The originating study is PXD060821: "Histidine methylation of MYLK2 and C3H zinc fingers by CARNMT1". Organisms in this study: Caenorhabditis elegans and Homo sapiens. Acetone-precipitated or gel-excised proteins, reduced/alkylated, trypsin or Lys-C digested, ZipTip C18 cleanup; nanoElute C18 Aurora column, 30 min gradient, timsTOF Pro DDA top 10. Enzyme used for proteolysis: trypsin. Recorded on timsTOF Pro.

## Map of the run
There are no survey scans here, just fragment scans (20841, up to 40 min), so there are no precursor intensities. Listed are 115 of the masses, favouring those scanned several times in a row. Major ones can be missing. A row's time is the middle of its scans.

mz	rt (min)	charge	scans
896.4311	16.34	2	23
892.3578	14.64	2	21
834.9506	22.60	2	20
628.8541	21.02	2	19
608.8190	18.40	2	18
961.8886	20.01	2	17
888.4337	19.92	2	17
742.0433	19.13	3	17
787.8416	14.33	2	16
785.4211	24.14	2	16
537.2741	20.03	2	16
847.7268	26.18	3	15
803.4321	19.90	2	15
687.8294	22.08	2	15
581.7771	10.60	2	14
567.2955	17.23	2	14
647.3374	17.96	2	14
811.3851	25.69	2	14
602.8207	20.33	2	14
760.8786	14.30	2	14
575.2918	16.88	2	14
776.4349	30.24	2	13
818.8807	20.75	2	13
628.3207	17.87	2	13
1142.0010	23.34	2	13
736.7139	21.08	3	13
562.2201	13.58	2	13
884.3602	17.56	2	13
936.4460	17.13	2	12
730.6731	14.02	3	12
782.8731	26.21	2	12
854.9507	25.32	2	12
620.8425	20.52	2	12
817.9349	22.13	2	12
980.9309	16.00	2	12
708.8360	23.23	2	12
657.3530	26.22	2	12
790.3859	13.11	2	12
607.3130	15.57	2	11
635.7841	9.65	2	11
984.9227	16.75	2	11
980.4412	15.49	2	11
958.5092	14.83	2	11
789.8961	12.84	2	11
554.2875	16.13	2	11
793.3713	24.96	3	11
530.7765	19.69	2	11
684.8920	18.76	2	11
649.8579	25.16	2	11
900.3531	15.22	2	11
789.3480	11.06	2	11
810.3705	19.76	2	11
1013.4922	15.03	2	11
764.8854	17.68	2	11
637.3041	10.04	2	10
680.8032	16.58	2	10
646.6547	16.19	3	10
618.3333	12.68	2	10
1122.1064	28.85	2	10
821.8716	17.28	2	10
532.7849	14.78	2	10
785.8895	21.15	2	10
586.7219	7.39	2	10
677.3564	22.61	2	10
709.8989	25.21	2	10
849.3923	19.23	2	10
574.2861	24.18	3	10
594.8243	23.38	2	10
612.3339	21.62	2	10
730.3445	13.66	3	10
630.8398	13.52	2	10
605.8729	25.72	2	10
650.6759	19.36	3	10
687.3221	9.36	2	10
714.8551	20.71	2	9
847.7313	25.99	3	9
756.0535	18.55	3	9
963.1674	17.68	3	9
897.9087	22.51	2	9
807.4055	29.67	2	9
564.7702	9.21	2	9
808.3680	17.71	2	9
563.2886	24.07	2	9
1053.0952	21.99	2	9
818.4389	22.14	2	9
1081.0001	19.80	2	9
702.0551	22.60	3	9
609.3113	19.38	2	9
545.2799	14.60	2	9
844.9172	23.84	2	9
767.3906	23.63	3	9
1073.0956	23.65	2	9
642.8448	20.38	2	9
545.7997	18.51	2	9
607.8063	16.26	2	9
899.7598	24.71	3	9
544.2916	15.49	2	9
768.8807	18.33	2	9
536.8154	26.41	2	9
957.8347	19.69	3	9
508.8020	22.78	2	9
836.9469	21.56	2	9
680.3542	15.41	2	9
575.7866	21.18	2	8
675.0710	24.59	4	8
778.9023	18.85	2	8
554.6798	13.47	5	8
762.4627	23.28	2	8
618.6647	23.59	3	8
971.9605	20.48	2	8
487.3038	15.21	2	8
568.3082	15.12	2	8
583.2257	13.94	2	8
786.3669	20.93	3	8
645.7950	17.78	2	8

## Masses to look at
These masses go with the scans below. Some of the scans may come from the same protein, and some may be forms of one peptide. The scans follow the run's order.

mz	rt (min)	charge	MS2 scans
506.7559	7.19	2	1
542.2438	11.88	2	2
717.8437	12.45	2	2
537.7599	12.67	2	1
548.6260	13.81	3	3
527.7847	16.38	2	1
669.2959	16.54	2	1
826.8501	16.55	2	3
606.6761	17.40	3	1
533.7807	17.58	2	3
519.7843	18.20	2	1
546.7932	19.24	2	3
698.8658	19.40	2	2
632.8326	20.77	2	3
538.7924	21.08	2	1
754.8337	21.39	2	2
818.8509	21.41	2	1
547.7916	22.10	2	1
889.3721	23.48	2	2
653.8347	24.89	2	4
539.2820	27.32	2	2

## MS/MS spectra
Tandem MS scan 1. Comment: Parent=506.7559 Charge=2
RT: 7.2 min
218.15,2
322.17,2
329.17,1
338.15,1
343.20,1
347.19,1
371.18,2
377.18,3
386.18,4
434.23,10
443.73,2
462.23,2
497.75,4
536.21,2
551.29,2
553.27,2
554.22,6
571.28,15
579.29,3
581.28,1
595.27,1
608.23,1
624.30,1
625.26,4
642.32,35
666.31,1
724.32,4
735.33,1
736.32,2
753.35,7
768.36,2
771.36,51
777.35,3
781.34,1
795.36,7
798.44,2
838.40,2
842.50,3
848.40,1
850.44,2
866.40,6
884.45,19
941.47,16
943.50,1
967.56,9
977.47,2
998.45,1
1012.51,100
Assignment: AGIEAHSEAK
How sure: very strong
Next best: -
Source protein: Calcium uniporter regulatory subunit MCUb, mitochondrial (MCUB, Q9NWR8, Homo sapiens)
Fragment ions:
* 218.15 = y2
* 347.19 = y3
* 434.23 = y4
* 571.28 = y5
* 642.32 = y6
* 771.36 = y7
* 386.18 = y7++
* 884.45 = y8
* 941.47 = y9
* 579.29 = b6
* 795.36 = b8
* 866.40 = b9
* 553.27 = y5-H2O
* 753.35 = y7-H2O
* 377.18 = y7-H2O++
* 462.23 = y9-H2O++
* 777.35 = b8-H2O
* 848.40 = b9-H2O
* 551.29 = a6
* 838.40 = a9
* 497.75 = p-H2O++
* 1012.51 = p

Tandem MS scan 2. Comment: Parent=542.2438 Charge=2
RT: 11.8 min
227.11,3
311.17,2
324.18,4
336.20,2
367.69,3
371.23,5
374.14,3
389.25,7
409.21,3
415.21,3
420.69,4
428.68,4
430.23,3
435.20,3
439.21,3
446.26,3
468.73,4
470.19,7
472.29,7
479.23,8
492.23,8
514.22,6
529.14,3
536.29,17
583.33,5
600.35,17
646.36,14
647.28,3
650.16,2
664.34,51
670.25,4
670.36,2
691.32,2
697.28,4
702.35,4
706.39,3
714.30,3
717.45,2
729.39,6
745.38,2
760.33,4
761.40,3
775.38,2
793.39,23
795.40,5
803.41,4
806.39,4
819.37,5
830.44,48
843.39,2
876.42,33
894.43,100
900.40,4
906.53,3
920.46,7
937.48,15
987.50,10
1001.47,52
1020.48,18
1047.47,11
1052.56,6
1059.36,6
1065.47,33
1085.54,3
Assignment: [Acetyl]-M[Oxidation]TEQM[Oxidation]TLR
How sure: very strong
Next best: -
Source protein: Small ribosomal subunit protein RACK1 (RACK1, P63244, Homo sapiens)
Fragment ions:
* 389.25 = y3
* 536.29 = y4
* 664.34 = y5
* 793.39 = y6
* 894.43 = y7
* 371.23 = y3-H2O
* 472.29 = y4-CH4SO
* 775.38 = y6-H2O
* 830.44 = y7-CH4SO
* 876.42 = y7-H2O
* 439.21 = y7-NH3++

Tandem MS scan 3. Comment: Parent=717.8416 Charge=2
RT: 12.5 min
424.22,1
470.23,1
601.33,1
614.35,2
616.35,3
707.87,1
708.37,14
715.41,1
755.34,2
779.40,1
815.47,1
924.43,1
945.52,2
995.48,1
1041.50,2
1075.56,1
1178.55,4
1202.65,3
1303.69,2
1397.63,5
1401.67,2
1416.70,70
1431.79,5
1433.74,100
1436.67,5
Assignment: QQHFDVQQYNK
How sure: strong
Next best: -
Source protein: Calcium uniporter regulatory subunit MCUb, mitochondrial (MCUB, Q9NWR8, Homo sapiens)
Fragment ions:
* 424.22 = y3
* 779.40 = y6
* 1041.50 = y8
* 1178.55 = y9
* 755.34 = b6

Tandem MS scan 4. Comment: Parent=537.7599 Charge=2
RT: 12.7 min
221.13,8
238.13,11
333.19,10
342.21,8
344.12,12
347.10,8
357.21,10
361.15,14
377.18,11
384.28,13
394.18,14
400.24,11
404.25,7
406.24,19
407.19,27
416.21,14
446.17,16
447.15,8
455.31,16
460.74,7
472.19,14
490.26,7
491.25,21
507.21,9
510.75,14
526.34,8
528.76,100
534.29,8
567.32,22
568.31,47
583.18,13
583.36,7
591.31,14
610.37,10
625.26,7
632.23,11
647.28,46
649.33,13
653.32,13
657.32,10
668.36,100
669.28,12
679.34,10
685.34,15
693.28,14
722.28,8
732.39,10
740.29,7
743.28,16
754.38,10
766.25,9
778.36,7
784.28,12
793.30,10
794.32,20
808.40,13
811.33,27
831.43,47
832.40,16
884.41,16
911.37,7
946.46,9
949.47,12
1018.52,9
Assignment: QDYTYSAVK
How sure: very strong
Next best: -
Source protein: Calcium uniporter regulatory subunit MCUb, mitochondrial (MCUB, Q9NWR8, Homo sapiens)
Fragment ions:
* 404.25 = y4
* 567.32 = y5
* 668.36 = y6
* 831.43 = y7
* 946.46 = y8
* 740.29 = b6-H2O
* 811.33 = b7-H2O
* 911.37 = b8-NH3
* 528.76 = p-H2O++

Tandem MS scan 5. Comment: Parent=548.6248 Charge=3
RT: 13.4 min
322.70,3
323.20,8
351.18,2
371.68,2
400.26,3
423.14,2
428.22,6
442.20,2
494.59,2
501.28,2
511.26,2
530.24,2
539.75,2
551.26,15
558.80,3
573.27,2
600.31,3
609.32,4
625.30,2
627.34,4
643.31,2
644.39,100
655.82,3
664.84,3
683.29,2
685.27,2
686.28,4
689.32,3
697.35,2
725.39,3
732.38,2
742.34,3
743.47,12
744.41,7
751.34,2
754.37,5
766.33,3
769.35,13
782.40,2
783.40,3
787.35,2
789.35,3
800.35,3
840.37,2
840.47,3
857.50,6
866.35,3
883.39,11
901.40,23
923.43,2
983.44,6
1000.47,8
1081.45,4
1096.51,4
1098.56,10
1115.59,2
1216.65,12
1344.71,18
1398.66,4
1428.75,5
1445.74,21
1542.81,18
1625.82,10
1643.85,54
Assignment: TPTQTNGSNVPFKPR
How sure: very strong
Next best: -
Source protein: General transcription factor II-I (GTF2I, P78347, Homo sapiens)
Fragment ions:
* 400.26 = y3
* 644.39 = y5
* 322.70 = y5++
* 743.47 = y6
* 857.50 = y7
* 501.28 = y9++
* 1115.59 = y10
* 1216.65 = y11
* 1344.71 = y12
* 1445.74 = y13
* 1542.81 = y14
* 428.22 = b4
* 643.31 = b6
* 787.35 = b8
* 901.40 = b9
* 1000.47 = b10
* 840.47 = y7-NH3
* 1098.56 = y10-NH3
* 600.31 = y11-NH3++
* 1428.75 = y13-NH3
* 511.26 = b5-H2O
* 625.30 = b6-H2O
* 683.29 = b7-NH3
* 769.35 = b8-H2O
* 883.39 = b9-H2O
* 983.44 = b10-NH3
* 1643.85 = p

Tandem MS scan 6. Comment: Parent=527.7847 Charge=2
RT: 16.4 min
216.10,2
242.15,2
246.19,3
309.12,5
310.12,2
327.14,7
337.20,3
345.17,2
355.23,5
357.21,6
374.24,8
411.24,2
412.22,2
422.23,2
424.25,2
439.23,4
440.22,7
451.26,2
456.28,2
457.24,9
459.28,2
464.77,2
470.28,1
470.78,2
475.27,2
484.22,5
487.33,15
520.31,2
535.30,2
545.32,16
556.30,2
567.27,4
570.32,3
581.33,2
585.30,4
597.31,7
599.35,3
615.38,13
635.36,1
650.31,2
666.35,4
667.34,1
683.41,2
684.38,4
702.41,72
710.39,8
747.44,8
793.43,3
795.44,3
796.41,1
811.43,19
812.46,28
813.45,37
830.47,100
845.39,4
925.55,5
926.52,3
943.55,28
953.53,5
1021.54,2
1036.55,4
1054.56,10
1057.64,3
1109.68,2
Assignment: DKTIIM[Oxidation]W[Trp->Kynurenin]K
How sure: very weak
Next best: -
Source protein: Small ribosomal subunit protein RACK1 (RACK1, P63244, Homo sapiens), if the peptide is right
Fragment ions:
* 484.22 = y3
* 597.31 = y4
* 710.39 = y5
* 811.43 = y6
* 345.17 = b3
* 747.44 = y6-CH4SO
* 793.43 = y6-H2O
* 1054.56 = p

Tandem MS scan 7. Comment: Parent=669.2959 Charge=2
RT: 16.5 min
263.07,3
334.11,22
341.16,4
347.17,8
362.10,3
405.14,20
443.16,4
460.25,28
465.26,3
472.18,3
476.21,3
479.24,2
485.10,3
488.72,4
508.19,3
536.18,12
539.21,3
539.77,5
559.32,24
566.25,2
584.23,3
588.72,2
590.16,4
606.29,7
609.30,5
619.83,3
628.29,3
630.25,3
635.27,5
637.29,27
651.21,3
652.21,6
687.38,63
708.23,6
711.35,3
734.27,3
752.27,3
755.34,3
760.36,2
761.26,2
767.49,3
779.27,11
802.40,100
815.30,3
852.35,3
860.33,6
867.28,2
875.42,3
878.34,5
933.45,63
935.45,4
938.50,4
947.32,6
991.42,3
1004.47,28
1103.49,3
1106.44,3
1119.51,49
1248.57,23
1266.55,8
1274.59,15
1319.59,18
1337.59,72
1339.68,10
Assignment: AM[Oxidation]DAMDGAVLDGR
How sure: very strong
Next best: -
Source protein: Serine/arginine-rich splicing factor 2 (SRSF2, Q01130, Homo sapiens)
Fragment ions:
* 460.25 = y4
* 559.32 = y5
* 687.38 = y7
* 802.40 = y8
* 933.45 = y9
* 1004.47 = y10
* 1119.51 = y11
* 1266.55 = y12
* 334.11 = b3
* 405.14 = b4
* 536.18 = b5
* 651.21 = b6
* 708.23 = b7
* 779.27 = b8
* 878.34 = b9
* 991.42 = b10
* 1106.44 = b11
* 472.18 = b5-CH4SO
* 761.26 = b8-H2O
* 860.33 = b9-H2O
* 637.29 = p-CH4SO++
* 1337.59 = p
* 263.07 = int M[Oxidation]D

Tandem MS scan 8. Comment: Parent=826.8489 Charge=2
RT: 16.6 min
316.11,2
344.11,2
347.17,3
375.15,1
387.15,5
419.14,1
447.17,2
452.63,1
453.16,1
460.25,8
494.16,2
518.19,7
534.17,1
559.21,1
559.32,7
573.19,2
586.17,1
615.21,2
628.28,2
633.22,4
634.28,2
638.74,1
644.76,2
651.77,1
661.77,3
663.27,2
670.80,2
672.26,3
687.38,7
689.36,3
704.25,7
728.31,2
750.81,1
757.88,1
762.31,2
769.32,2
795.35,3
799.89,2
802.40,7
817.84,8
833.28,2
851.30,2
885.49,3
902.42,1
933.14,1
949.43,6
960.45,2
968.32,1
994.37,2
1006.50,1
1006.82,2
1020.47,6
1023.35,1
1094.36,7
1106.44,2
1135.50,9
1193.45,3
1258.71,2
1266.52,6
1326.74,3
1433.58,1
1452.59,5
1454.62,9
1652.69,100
Against scan 7, the neutral mass is about 315.11 Da heavier. Shared peaks include that scan's y4, y5, y7 and y8. Moved by the same mass: that scan's b5 to 851.30 (b8 here), b7 to 1023.35 (b10 here), b8 to 1094.36 (b11 here), b9 to 1193.45 (b12 here).
Assignment: AEDAMDAM[Oxidation]DGAVLDGR
How sure: very strong
Next best: -
Source protein: Serine/arginine-rich splicing factor 2 (SRSF2, Q01130, Homo sapiens)
Fragment ions:
* 347.17 = y3
* 460.25 = y4
* 559.32 = y5
* 687.38 = y7
* 802.40 = y8
* 949.43 = y9
* 1020.47 = y10
* 1135.50 = y11
* 1452.59 = y14
* 316.11 = b3
* 387.15 = b4
* 518.19 = b5
* 633.22 = b6
* 704.25 = b7
* 851.30 = b8
* 1023.35 = b10
* 1094.36 = b11
* 1193.45 = b12
* 615.21 = b6-H2O
* 833.28 = b8-H2O
* 817.84 = p-H2O++
* 1652.69 = p

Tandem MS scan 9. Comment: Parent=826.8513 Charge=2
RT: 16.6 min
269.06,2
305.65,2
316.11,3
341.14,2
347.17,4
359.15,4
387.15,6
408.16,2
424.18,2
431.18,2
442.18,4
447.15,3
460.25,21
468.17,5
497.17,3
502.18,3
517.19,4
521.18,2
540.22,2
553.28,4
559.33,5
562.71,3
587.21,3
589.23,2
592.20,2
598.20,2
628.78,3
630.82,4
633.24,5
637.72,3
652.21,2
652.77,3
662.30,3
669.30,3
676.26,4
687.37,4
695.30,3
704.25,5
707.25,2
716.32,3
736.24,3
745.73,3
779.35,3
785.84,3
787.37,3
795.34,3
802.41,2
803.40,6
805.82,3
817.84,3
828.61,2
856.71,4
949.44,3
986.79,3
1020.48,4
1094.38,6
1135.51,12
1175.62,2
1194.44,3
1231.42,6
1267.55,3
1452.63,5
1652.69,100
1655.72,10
Same precursor as scan 8 and at about the same time. The peaks in common include scan 8's y3, y4, y5, y7, y8, y9, y10 and y11.
Assignment: AEDAMDAM[Oxidation]DGAVLDGR
How sure: very strong
Next best: -
Source protein: Serine/arginine-rich splicing factor 2 (SRSF2, Q01130, Homo sapiens)
Fragment ions:
* 347.17 = y3
* 460.25 = y4
* 559.33 = y5
* 687.37 = y7
* 802.41 = y8
* 949.44 = y9
* 1020.48 = y10
* 1135.51 = y11
* 669.30 = y13++
* 1452.63 = y14
* 316.11 = b3
* 387.15 = b4
* 704.25 = b7
* 1094.38 = b11
* 817.84 = p-H2O++
* 1652.69 = p

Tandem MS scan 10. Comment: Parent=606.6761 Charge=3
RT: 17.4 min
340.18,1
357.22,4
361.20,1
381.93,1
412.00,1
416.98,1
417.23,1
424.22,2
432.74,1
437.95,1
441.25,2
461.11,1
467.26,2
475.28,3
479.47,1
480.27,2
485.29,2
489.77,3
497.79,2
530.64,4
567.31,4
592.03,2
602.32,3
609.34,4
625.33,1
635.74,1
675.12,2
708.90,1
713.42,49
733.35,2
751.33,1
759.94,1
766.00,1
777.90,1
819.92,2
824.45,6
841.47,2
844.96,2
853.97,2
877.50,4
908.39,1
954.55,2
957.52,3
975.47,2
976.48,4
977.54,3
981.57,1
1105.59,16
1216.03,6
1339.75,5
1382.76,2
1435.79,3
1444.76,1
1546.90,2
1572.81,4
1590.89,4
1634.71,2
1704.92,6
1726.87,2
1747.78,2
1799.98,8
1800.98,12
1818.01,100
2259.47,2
Assignment: IDHLKEQLQPLEQVK
How sure: strong
Next best: -
Source protein: Calcium uniporter regulatory subunit MCUb, mitochondrial (MCUB, Q9NWR8, Homo sapiens)
Fragment ions:
* 713.42 = y6
* 357.22 = y6++
* 841.47 = y7
* 954.55 = y8
* 1339.75 = y11
* 530.64 = y13+++
* 1704.92 = y14
* 977.54 = b8
* 1105.59 = b9
* 1444.76 = b12
* 824.45 = y7-NH3
* 1435.79 = y12-NH3
* 424.22 = b7-NH3++
* 480.27 = b8-H2O++
* 1818.01 = p
* 467.26 = int QLQP
* 567.31 = int PLEQV

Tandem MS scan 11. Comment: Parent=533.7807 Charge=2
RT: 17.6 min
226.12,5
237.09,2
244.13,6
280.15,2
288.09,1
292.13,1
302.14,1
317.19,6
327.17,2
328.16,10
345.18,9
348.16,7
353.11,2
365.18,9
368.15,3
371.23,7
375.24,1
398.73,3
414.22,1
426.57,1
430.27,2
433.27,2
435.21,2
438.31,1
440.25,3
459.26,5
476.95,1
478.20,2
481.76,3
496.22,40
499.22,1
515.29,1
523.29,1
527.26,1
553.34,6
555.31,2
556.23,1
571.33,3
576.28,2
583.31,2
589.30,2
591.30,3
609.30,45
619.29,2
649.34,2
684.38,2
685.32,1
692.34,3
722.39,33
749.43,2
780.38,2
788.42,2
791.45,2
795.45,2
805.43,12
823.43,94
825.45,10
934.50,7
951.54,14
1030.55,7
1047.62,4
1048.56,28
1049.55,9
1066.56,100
Assignment: DKTIIMW[Dioxidation]K
How sure: strong
Next best: -
Source protein: Small ribosomal subunit protein RACK1 (RACK1, P63244, Homo sapiens)
Fragment ions:
* 365.18 = y2
* 496.22 = y3
* 609.30 = y4
* 722.39 = y5
* 823.43 = y6
* 951.54 = y7
* 244.13 = b2
* 345.18 = b3
* 348.16 = y2-NH3
* 591.30 = y4-H2O
* 805.43 = y6-H2O
* 934.50 = y7-NH3
* 226.12 = b2-H2O
* 327.17 = b3-H2O
* 440.25 = b4-H2O
* 553.34 = b5-H2O
* 684.38 = b6-H2O
* 1066.56 = p
* 459.26 = int TIIM
* 576.28 = int IIMW[Dioxidation]

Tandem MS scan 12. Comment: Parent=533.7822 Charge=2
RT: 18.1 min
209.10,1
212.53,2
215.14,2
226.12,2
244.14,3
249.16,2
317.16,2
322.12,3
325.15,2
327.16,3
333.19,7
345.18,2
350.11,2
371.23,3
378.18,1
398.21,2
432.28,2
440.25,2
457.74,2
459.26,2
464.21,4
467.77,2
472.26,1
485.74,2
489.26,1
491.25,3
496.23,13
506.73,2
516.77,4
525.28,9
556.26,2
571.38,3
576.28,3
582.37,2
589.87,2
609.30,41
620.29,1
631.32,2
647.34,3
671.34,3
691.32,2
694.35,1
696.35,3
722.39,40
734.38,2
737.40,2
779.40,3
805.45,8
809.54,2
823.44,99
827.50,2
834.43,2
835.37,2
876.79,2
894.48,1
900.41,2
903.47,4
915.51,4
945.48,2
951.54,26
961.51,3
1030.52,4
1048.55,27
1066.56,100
Same precursor as scan 11 and at about the same time. A modification may sit on another residue here, which would move the fragments between the two sites. The peaks in common include that scan's b3, y3, y4, y5, y6 and y7.
Assignment: DKTIIM[Dioxidation]WK
How sure: strong
Next best: -
Source protein: Small ribosomal subunit protein RACK1 (RACK1, P63244, Homo sapiens)
Fragment ions:
* 333.19 = y2
* 496.23 = y3
* 609.30 = y4
* 722.39 = y5
* 823.44 = y6
* 951.54 = y7
* 345.18 = b3
* 734.38 = b6
* 226.12 = b2-H2O
* 327.16 = b3-H2O
* 440.25 = b4-H2O
* 525.28 = p-NH3++
* 1066.56 = p
* 215.14 = int TI
* 491.25 = int TIIM[Dioxidation]

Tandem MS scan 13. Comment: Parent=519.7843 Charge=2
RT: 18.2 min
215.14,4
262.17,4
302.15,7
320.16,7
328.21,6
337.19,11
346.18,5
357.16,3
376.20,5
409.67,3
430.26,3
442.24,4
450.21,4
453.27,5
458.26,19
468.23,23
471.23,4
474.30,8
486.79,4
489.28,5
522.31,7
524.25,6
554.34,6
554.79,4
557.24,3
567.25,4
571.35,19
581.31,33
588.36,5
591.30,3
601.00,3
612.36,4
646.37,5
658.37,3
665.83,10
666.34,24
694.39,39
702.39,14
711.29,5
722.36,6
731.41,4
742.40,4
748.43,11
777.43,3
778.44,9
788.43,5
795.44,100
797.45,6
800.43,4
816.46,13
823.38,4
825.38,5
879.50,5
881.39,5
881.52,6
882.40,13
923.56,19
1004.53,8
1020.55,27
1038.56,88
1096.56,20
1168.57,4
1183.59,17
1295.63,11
Compared with scan 11, this peptide measures about 27.99 Da lighter. Shifted by that mass: that scan's y2 to 337.19, y3 to 468.23, y4 to 581.31, y5 to 694.39, y6 to 795.44.
Assignment: DKTIIMW[Trp->Kynurenin]K
How sure: strong
Next best: -
Source protein: Small ribosomal subunit protein RACK1 (RACK1, P63244, Homo sapiens)
Fragment ions:
* 337.19 = y2
* 468.23 = y3
* 581.31 = y4
* 694.39 = y5
* 795.44 = y6
* 458.26 = b4
* 571.35 = b5
* 702.39 = b6
* 320.16 = y2-NH3
* 777.43 = y6-H2O
* 453.27 = y7-H2O++
* 1038.56 = p

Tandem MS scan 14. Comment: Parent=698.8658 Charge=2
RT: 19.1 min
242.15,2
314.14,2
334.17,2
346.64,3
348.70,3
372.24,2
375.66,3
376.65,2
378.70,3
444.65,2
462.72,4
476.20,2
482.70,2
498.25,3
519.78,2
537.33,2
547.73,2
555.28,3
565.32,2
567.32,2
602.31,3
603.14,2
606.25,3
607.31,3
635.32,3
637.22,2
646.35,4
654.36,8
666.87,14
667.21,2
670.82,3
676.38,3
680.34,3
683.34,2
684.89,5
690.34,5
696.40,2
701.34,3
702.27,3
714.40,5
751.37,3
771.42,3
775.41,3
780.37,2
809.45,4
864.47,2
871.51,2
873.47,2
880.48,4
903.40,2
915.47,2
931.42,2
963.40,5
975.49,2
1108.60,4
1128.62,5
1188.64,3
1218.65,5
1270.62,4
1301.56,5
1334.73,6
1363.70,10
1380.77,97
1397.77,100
Assignment: not identified

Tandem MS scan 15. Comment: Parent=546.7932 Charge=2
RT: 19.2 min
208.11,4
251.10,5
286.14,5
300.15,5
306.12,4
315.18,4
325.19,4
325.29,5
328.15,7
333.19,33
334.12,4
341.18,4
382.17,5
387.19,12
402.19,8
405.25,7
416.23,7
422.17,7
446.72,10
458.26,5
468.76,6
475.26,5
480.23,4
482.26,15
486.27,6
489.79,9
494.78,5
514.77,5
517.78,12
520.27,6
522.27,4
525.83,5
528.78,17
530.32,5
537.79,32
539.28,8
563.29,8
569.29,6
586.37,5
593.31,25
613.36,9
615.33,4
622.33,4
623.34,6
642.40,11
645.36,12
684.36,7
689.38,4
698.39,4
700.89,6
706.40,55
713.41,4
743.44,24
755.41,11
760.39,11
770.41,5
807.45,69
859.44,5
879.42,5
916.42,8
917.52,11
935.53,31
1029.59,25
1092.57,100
Assignment: [Acetyl]-DKTIIM[Oxidation]WK
How sure: strong
Next best: -
Source protein: Small ribosomal subunit protein RACK1 (RACK1, P63244, Homo sapiens)
Fragment ions:
* 333.19 = y2
* 480.23 = y3
* 593.31 = y4
* 706.40 = y5
* 807.45 = y6
* 935.53 = y7
* 286.14 = b2
* 387.19 = b3
* 613.36 = b5
* 760.39 = b6
* 416.23 = y3-CH4SO
* 642.40 = y5-CH4SO
* 689.38 = y5-NH3
* 917.52 = y7-H2O
* 482.26 = b4-H2O
* 537.79 = p-H2O++
* 1092.57 = p
* 475.26 = int TIIM[Oxidation]

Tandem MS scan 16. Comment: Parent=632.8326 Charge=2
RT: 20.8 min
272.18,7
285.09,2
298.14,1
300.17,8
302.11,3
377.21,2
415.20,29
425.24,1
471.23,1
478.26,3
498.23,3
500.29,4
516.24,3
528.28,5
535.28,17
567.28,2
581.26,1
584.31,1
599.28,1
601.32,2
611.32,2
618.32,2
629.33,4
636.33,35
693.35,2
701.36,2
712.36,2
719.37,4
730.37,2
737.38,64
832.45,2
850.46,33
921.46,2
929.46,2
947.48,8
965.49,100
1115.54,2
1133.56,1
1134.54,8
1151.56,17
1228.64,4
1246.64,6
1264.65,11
Assignment: LWDLTTGTTTR
How sure: very strong
Next best: -
Source protein: Small ribosomal subunit protein RACK1 (RACK1, P63244, Homo sapiens)
Fragment ions:
* 377.21 = y3
* 478.26 = y4
* 535.28 = y5
* 636.33 = y6
* 737.38 = y7
* 850.46 = y8
* 965.49 = y9
* 1151.56 = y10
* 300.17 = b2
* 415.20 = b3
* 528.28 = b4
* 629.33 = b5
* 730.37 = b6
* 618.32 = y6-H2O
* 719.37 = y7-H2O
* 832.45 = y8-H2O
* 947.48 = y9-H2O
* 1133.56 = y10-H2O
* 1134.54 = y10-NH3
* 567.28 = y10-H2O++
* 611.32 = b5-H2O
* 712.36 = b6-H2O
* 272.18 = a2
* 500.29 = a4
* 1264.65 = p
* 302.11 = int WD
* 516.24 = int WDLT

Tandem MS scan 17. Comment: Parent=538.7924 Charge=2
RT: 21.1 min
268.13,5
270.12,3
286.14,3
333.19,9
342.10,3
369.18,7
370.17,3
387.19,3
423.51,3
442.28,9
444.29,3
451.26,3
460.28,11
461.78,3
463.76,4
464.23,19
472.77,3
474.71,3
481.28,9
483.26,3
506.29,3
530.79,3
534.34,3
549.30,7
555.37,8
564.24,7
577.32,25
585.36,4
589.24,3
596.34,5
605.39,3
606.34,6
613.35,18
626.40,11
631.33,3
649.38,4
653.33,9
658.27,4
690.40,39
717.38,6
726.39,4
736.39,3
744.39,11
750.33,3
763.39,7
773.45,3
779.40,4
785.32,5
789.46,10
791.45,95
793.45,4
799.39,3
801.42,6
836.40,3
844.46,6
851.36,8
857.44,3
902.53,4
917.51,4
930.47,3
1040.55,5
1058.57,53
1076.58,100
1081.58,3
Against scan 15, the neutral mass is about 16.00 Da lighter. Shared peaks include scan 15's b2, b3 and y2. Moved by the same mass: that scan's b6 to 744.39, y3 to 464.23, y4 to 577.32, y5 to 690.40, y6 to 791.45.
Assignment: [Acetyl]-DKTIIMWK
How sure: moderate
Next best: -
Source protein: Small ribosomal subunit protein RACK1 (RACK1, P63244, Homo sapiens), if the peptide is right
Fragment ions:
* 333.19 = y2
* 464.23 = y3
* 577.32 = y4
* 690.40 = y5
* 791.45 = y6
* 460.28 = y7++
* 286.14 = b2
* 387.19 = b3
* 613.35 = b5
* 744.39 = b6
* 930.47 = b7
* 773.45 = y6-H2O
* 268.13 = b2-H2O
* 369.18 = b3-H2O
* 370.17 = b3-NH3
* 726.39 = b6-H2O
* 1076.58 = p

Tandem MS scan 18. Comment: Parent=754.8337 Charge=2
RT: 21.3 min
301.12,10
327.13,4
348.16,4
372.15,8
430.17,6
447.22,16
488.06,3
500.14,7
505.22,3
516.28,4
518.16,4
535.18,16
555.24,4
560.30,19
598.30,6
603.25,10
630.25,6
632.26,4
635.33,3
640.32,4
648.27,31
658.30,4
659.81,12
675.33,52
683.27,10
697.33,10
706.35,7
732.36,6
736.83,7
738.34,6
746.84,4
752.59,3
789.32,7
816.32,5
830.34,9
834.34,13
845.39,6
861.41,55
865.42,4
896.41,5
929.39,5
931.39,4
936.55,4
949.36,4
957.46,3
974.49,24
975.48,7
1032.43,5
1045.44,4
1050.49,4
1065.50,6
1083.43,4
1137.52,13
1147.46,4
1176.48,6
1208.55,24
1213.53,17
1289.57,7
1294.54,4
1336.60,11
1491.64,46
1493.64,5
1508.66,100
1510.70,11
Assignment: DGQAM[Dioxidation]LWDLNEGK
How sure: strong
Next best: -
Source protein: Small ribosomal subunit protein RACK1 (RACK1, P63244, Homo sapiens) (or a close relative)
Fragment ions:
* 447.22 = y4
* 560.30 = y5
* 675.33 = y6
* 861.41 = y7
* 974.49 = y8
* 1137.52 = y9
* 1208.55 = y10
* 1336.60 = y11
* 697.33 = y12++
* 301.12 = b3
* 372.15 = b4
* 535.18 = b5
* 648.27 = b6
* 834.34 = b7
* 949.36 = b8
* 1176.48 = b10
* 658.30 = y6-NH3
* 957.46 = y8-NH3
* 659.81 = y11-H2O++
* 518.16 = b5-NH3
* 630.25 = b6-H2O
* 1045.44 = b9-NH3
* 1508.66 = p

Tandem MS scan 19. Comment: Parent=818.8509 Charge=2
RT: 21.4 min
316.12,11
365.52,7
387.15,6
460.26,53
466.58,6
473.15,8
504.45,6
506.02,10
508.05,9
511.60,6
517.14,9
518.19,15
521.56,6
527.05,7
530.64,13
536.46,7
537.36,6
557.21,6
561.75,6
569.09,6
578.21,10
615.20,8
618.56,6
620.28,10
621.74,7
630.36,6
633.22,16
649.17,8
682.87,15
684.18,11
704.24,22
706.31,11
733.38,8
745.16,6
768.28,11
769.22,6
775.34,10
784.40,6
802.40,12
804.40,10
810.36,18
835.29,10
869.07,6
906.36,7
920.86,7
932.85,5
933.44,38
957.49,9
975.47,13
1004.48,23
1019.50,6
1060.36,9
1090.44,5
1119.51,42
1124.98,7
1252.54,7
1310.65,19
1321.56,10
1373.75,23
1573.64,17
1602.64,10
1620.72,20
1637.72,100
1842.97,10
Compared with scan 8, this peptide measures about 16.00 Da lighter. Recurring here: scan 8's b3, b4, b5, b6, y4 and y8. Moved by the same mass: scan 8's b8 to 835.29, y9 to 933.44, y10 to 1004.48, y11 to 1119.51.
Assignment: AEDAMDAMDGAVLDGR
How sure: very strong
Next best: -
Source protein: Serine/arginine-rich splicing factor 2 (SRSF2, Q01130, Homo sapiens)
Fragment ions:
* 460.26 = y4
* 630.36 = y6
* 802.40 = y8
* 933.44 = y9
* 1004.48 = y10
* 1119.51 = y11
* 1321.56 = y13
* 316.12 = b3
* 387.15 = b4
* 518.19 = b5
* 633.22 = b6
* 835.29 = b8
* 784.40 = y8-H2O
* 615.20 = b6-H2O
* 1060.36 = b11-H2O

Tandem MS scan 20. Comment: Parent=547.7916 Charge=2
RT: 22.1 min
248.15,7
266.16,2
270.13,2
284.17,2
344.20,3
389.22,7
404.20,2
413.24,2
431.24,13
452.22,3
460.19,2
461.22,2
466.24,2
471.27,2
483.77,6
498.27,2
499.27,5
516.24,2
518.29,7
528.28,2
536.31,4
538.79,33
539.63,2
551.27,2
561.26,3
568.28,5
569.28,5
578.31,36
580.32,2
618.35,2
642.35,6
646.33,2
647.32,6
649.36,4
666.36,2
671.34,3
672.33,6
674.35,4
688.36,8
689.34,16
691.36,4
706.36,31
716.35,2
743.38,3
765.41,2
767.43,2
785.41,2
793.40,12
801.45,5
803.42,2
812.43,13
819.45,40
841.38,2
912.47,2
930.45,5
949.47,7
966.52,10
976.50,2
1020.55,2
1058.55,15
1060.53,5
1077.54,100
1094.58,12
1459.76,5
Assignment: QFLQFFHK
How sure: very strong
Next best: -
Source protein: Calcium uniporter regulatory subunit MCUb, mitochondrial (MCUB, Q9NWR8, Homo sapiens)
Fragment ions:
* 284.17 = y2
* 431.24 = y3
* 578.31 = y4
* 706.36 = y5
* 819.45 = y6
* 966.52 = y7
* 483.77 = y7++
* 389.22 = b3
* 266.16 = y2-H2O
* 689.34 = y5-NH3
* 499.27 = b4-H2O
* 646.33 = b5-H2O
* 647.32 = b5-NH3
* 793.40 = b6-H2O
* 930.45 = b7-H2O
* 538.79 = p-H2O++
* 1094.58 = p

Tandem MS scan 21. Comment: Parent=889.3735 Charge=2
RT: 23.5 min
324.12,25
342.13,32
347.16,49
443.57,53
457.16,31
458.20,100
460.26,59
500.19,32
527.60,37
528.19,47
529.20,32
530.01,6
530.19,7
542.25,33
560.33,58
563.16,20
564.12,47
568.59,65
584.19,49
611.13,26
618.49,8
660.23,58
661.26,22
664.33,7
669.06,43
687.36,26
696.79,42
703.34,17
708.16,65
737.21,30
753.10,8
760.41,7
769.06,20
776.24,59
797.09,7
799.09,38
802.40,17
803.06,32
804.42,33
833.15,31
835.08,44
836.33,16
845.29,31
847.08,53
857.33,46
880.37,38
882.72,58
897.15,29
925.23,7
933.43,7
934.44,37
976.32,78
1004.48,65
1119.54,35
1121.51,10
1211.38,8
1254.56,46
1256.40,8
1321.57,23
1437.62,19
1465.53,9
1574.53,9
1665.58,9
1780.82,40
Relative to scan 19, the neutral mass is about 141.05 Da heavier. The peaks in common include that scan's y4, y8, y9, y10 and y13. Moved by the same mass: scan 19's b3 to 457.16 (b4 here), b4 to 528.19 (b5 here), b8 to 976.32 (b9 here).
Assignment: [Delta:H(2)C(2)]-DAEDAMDAMDGAVLDGR
How sure: strong
Next best: -
Source protein: Serine/arginine-rich splicing factor 2 (SRSF2, Q01130, Homo sapiens)
Fragment ions:
* 347.16 = y3
* 460.26 = y4
* 687.36 = y7
* 802.40 = y8
* 933.43 = y9
* 1004.48 = y10
* 1321.57 = y13
* 342.13 = b3
* 457.16 = b4
* 528.19 = b5
* 845.29 = b8
* 976.32 = b9
* 324.12 = b3-H2O
* 500.19 = a5
* 880.37 = p-H2O++

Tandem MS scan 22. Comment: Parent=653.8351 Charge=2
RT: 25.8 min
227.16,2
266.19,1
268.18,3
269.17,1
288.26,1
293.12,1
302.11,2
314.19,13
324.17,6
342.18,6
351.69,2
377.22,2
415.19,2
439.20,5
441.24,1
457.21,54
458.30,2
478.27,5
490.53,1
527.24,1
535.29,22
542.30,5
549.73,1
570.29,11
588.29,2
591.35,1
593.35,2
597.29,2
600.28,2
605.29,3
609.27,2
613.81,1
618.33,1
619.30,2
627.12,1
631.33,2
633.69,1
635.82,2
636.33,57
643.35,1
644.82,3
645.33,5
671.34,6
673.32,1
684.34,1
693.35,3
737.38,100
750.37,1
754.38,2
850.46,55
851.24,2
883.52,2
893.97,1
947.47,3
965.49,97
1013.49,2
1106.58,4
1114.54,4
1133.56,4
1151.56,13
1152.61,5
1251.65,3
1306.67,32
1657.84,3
Relative to scan 16, this peptide measures about 42.01 Da heavier. Shared peaks include scan 16's y3, y4, y5, y6, y7, y8, y9 and y10. Moved by the same mass: scan 16's b2 to 342.18, b3 to 457.21, b4 to 570.29, b5 to 671.34.
Assignment: [Acetyl]-LWDLTTGTTTR
How sure: strong
Next best: -
Source protein: Small ribosomal subunit protein RACK1 (RACK1, P63244, Homo sapiens)
Fragment ions:
* 377.22 = y3
* 478.27 = y4
* 535.29 = y5
* 636.33 = y6
* 737.38 = y7
* 850.46 = y8
* 965.49 = y9
* 1151.56 = y10
* 342.18 = b2
* 457.21 = b3
* 570.29 = b4
* 671.34 = b5
* 618.33 = y6-H2O
* 619.30 = y6-NH3
* 947.47 = y9-H2O
* 1133.56 = y10-H2O
* 324.17 = b2-H2O
* 439.20 = b3-H2O
* 754.38 = b6-H2O
* 1013.49 = b9-H2O
* 1114.54 = b10-H2O
* 314.19 = a2
* 542.30 = a4
* 643.35 = a5
* 644.82 = p-H2O++
* 645.33 = p-NH3++
* 302.11 = int WD
* 415.19 = int WDL

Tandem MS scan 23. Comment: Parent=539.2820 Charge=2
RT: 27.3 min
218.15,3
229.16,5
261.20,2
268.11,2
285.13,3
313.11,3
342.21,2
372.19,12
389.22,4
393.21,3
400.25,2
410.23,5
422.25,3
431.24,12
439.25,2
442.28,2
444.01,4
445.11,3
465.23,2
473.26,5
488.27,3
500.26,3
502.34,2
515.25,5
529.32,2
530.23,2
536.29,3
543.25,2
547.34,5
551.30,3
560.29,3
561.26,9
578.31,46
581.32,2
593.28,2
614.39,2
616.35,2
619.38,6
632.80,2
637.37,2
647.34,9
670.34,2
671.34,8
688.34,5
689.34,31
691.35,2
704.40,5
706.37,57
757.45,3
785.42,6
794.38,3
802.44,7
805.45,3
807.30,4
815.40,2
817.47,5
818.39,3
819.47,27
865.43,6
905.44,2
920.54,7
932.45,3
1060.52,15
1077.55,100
Against scan 20, this peptide measures about 17.02 Da lighter. The peaks in common include scan 20's y3, y4 and y5. Shifted by that mass: scan 20's b3 to 372.19.
Assignment: [Gln->pyro-Glu]-QFLQFFHK
How sure: strong
Next best: -
Source protein: Calcium uniporter regulatory subunit MCUb, mitochondrial (MCUB, Q9NWR8, Homo sapiens)
Fragment ions:
* 431.24 = y3
* 578.31 = y4
* 706.37 = y5
* 410.23 = y6++
* 372.19 = b3
* 794.38 = b6
* 689.34 = y5-NH3
* 802.44 = y6-NH3
* 1077.55 = p
* 389.22 = int FLQ

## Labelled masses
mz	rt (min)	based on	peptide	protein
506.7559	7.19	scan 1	AGIEAHSEAK	MCUB
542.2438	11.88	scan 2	[Acetyl]-M[Oxidation]TEQM[Oxidation]TLR	RACK1
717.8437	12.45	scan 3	QQHFDVQQYNK	MCUB
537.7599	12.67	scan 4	QDYTYSAVK	MCUB
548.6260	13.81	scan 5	TPTQTNGSNVPFKPR	GTF2I
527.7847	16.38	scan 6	DKTIIM[Oxidation]W[Trp->Kynurenin]K (only a guess)	RACK1, if the peptide is right
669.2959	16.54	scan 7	AM[Oxidation]DAMDGAVLDGR	SRSF2
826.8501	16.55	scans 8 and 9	AEDAMDAM[Oxidation]DGAVLDGR	SRSF2
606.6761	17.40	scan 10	IDHLKEQLQPLEQVK	MCUB
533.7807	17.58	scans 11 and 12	DKTIIM[Dioxidation]WK	RACK1
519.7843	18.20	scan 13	DKTIIMW[Trp->Kynurenin]K	RACK1
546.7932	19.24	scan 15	[Acetyl]-DKTIIM[Oxidation]WK	RACK1
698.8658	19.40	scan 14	unknown	-
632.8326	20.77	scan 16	LWDLTTGTTTR	RACK1
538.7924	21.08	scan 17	[Acetyl]-DKTIIMWK (uncertain)	RACK1, if the peptide is right
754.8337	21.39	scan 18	DGQAM[Dioxidation]LWDLNEGK	RACK1 (or a close relative)
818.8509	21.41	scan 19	AEDAMDAMDGAVLDGR	SRSF2
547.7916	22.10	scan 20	QFLQFFHK	MCUB
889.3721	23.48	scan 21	[Delta:H(2)C(2)]-DAEDAMDAMDGAVLDGR	SRSF2
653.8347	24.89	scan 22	[Acetyl]-LWDLTTGTTTR	RACK1
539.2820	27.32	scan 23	[Gln->pyro-Glu]-QFLQFFHK	MCUB

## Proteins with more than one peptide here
- Scans 1, 3, 4, 10, 20 and 23: 5 peptides of Calcium uniporter regulatory subunit MCUb, mitochondrial (MCUB, Q9NWR8, Homo sapiens). These scans cover residues 192-216, 272-280, 283-290 and 294-304 of its 336 residues.
- Scans 2, 11, 12, 13, 15, 16, 18 and 22: 4 peptides of Small ribosomal subunit protein RACK1 (RACK1, P63244, Homo sapiens). These scans cover residues 1-8, 37-44, 89-99 and 213-225 of its 317 residues. 1 of the peptides could also come from a close relative. Scans 6 and 17 may belong here too.
- Scans 7, 8, 9, 19 and 21: 3 peptides of Serine/arginine-rich splicing factor 2 (SRSF2, Q01130, Homo sapiens). These scans cover residues 67-83 of its 221 residues.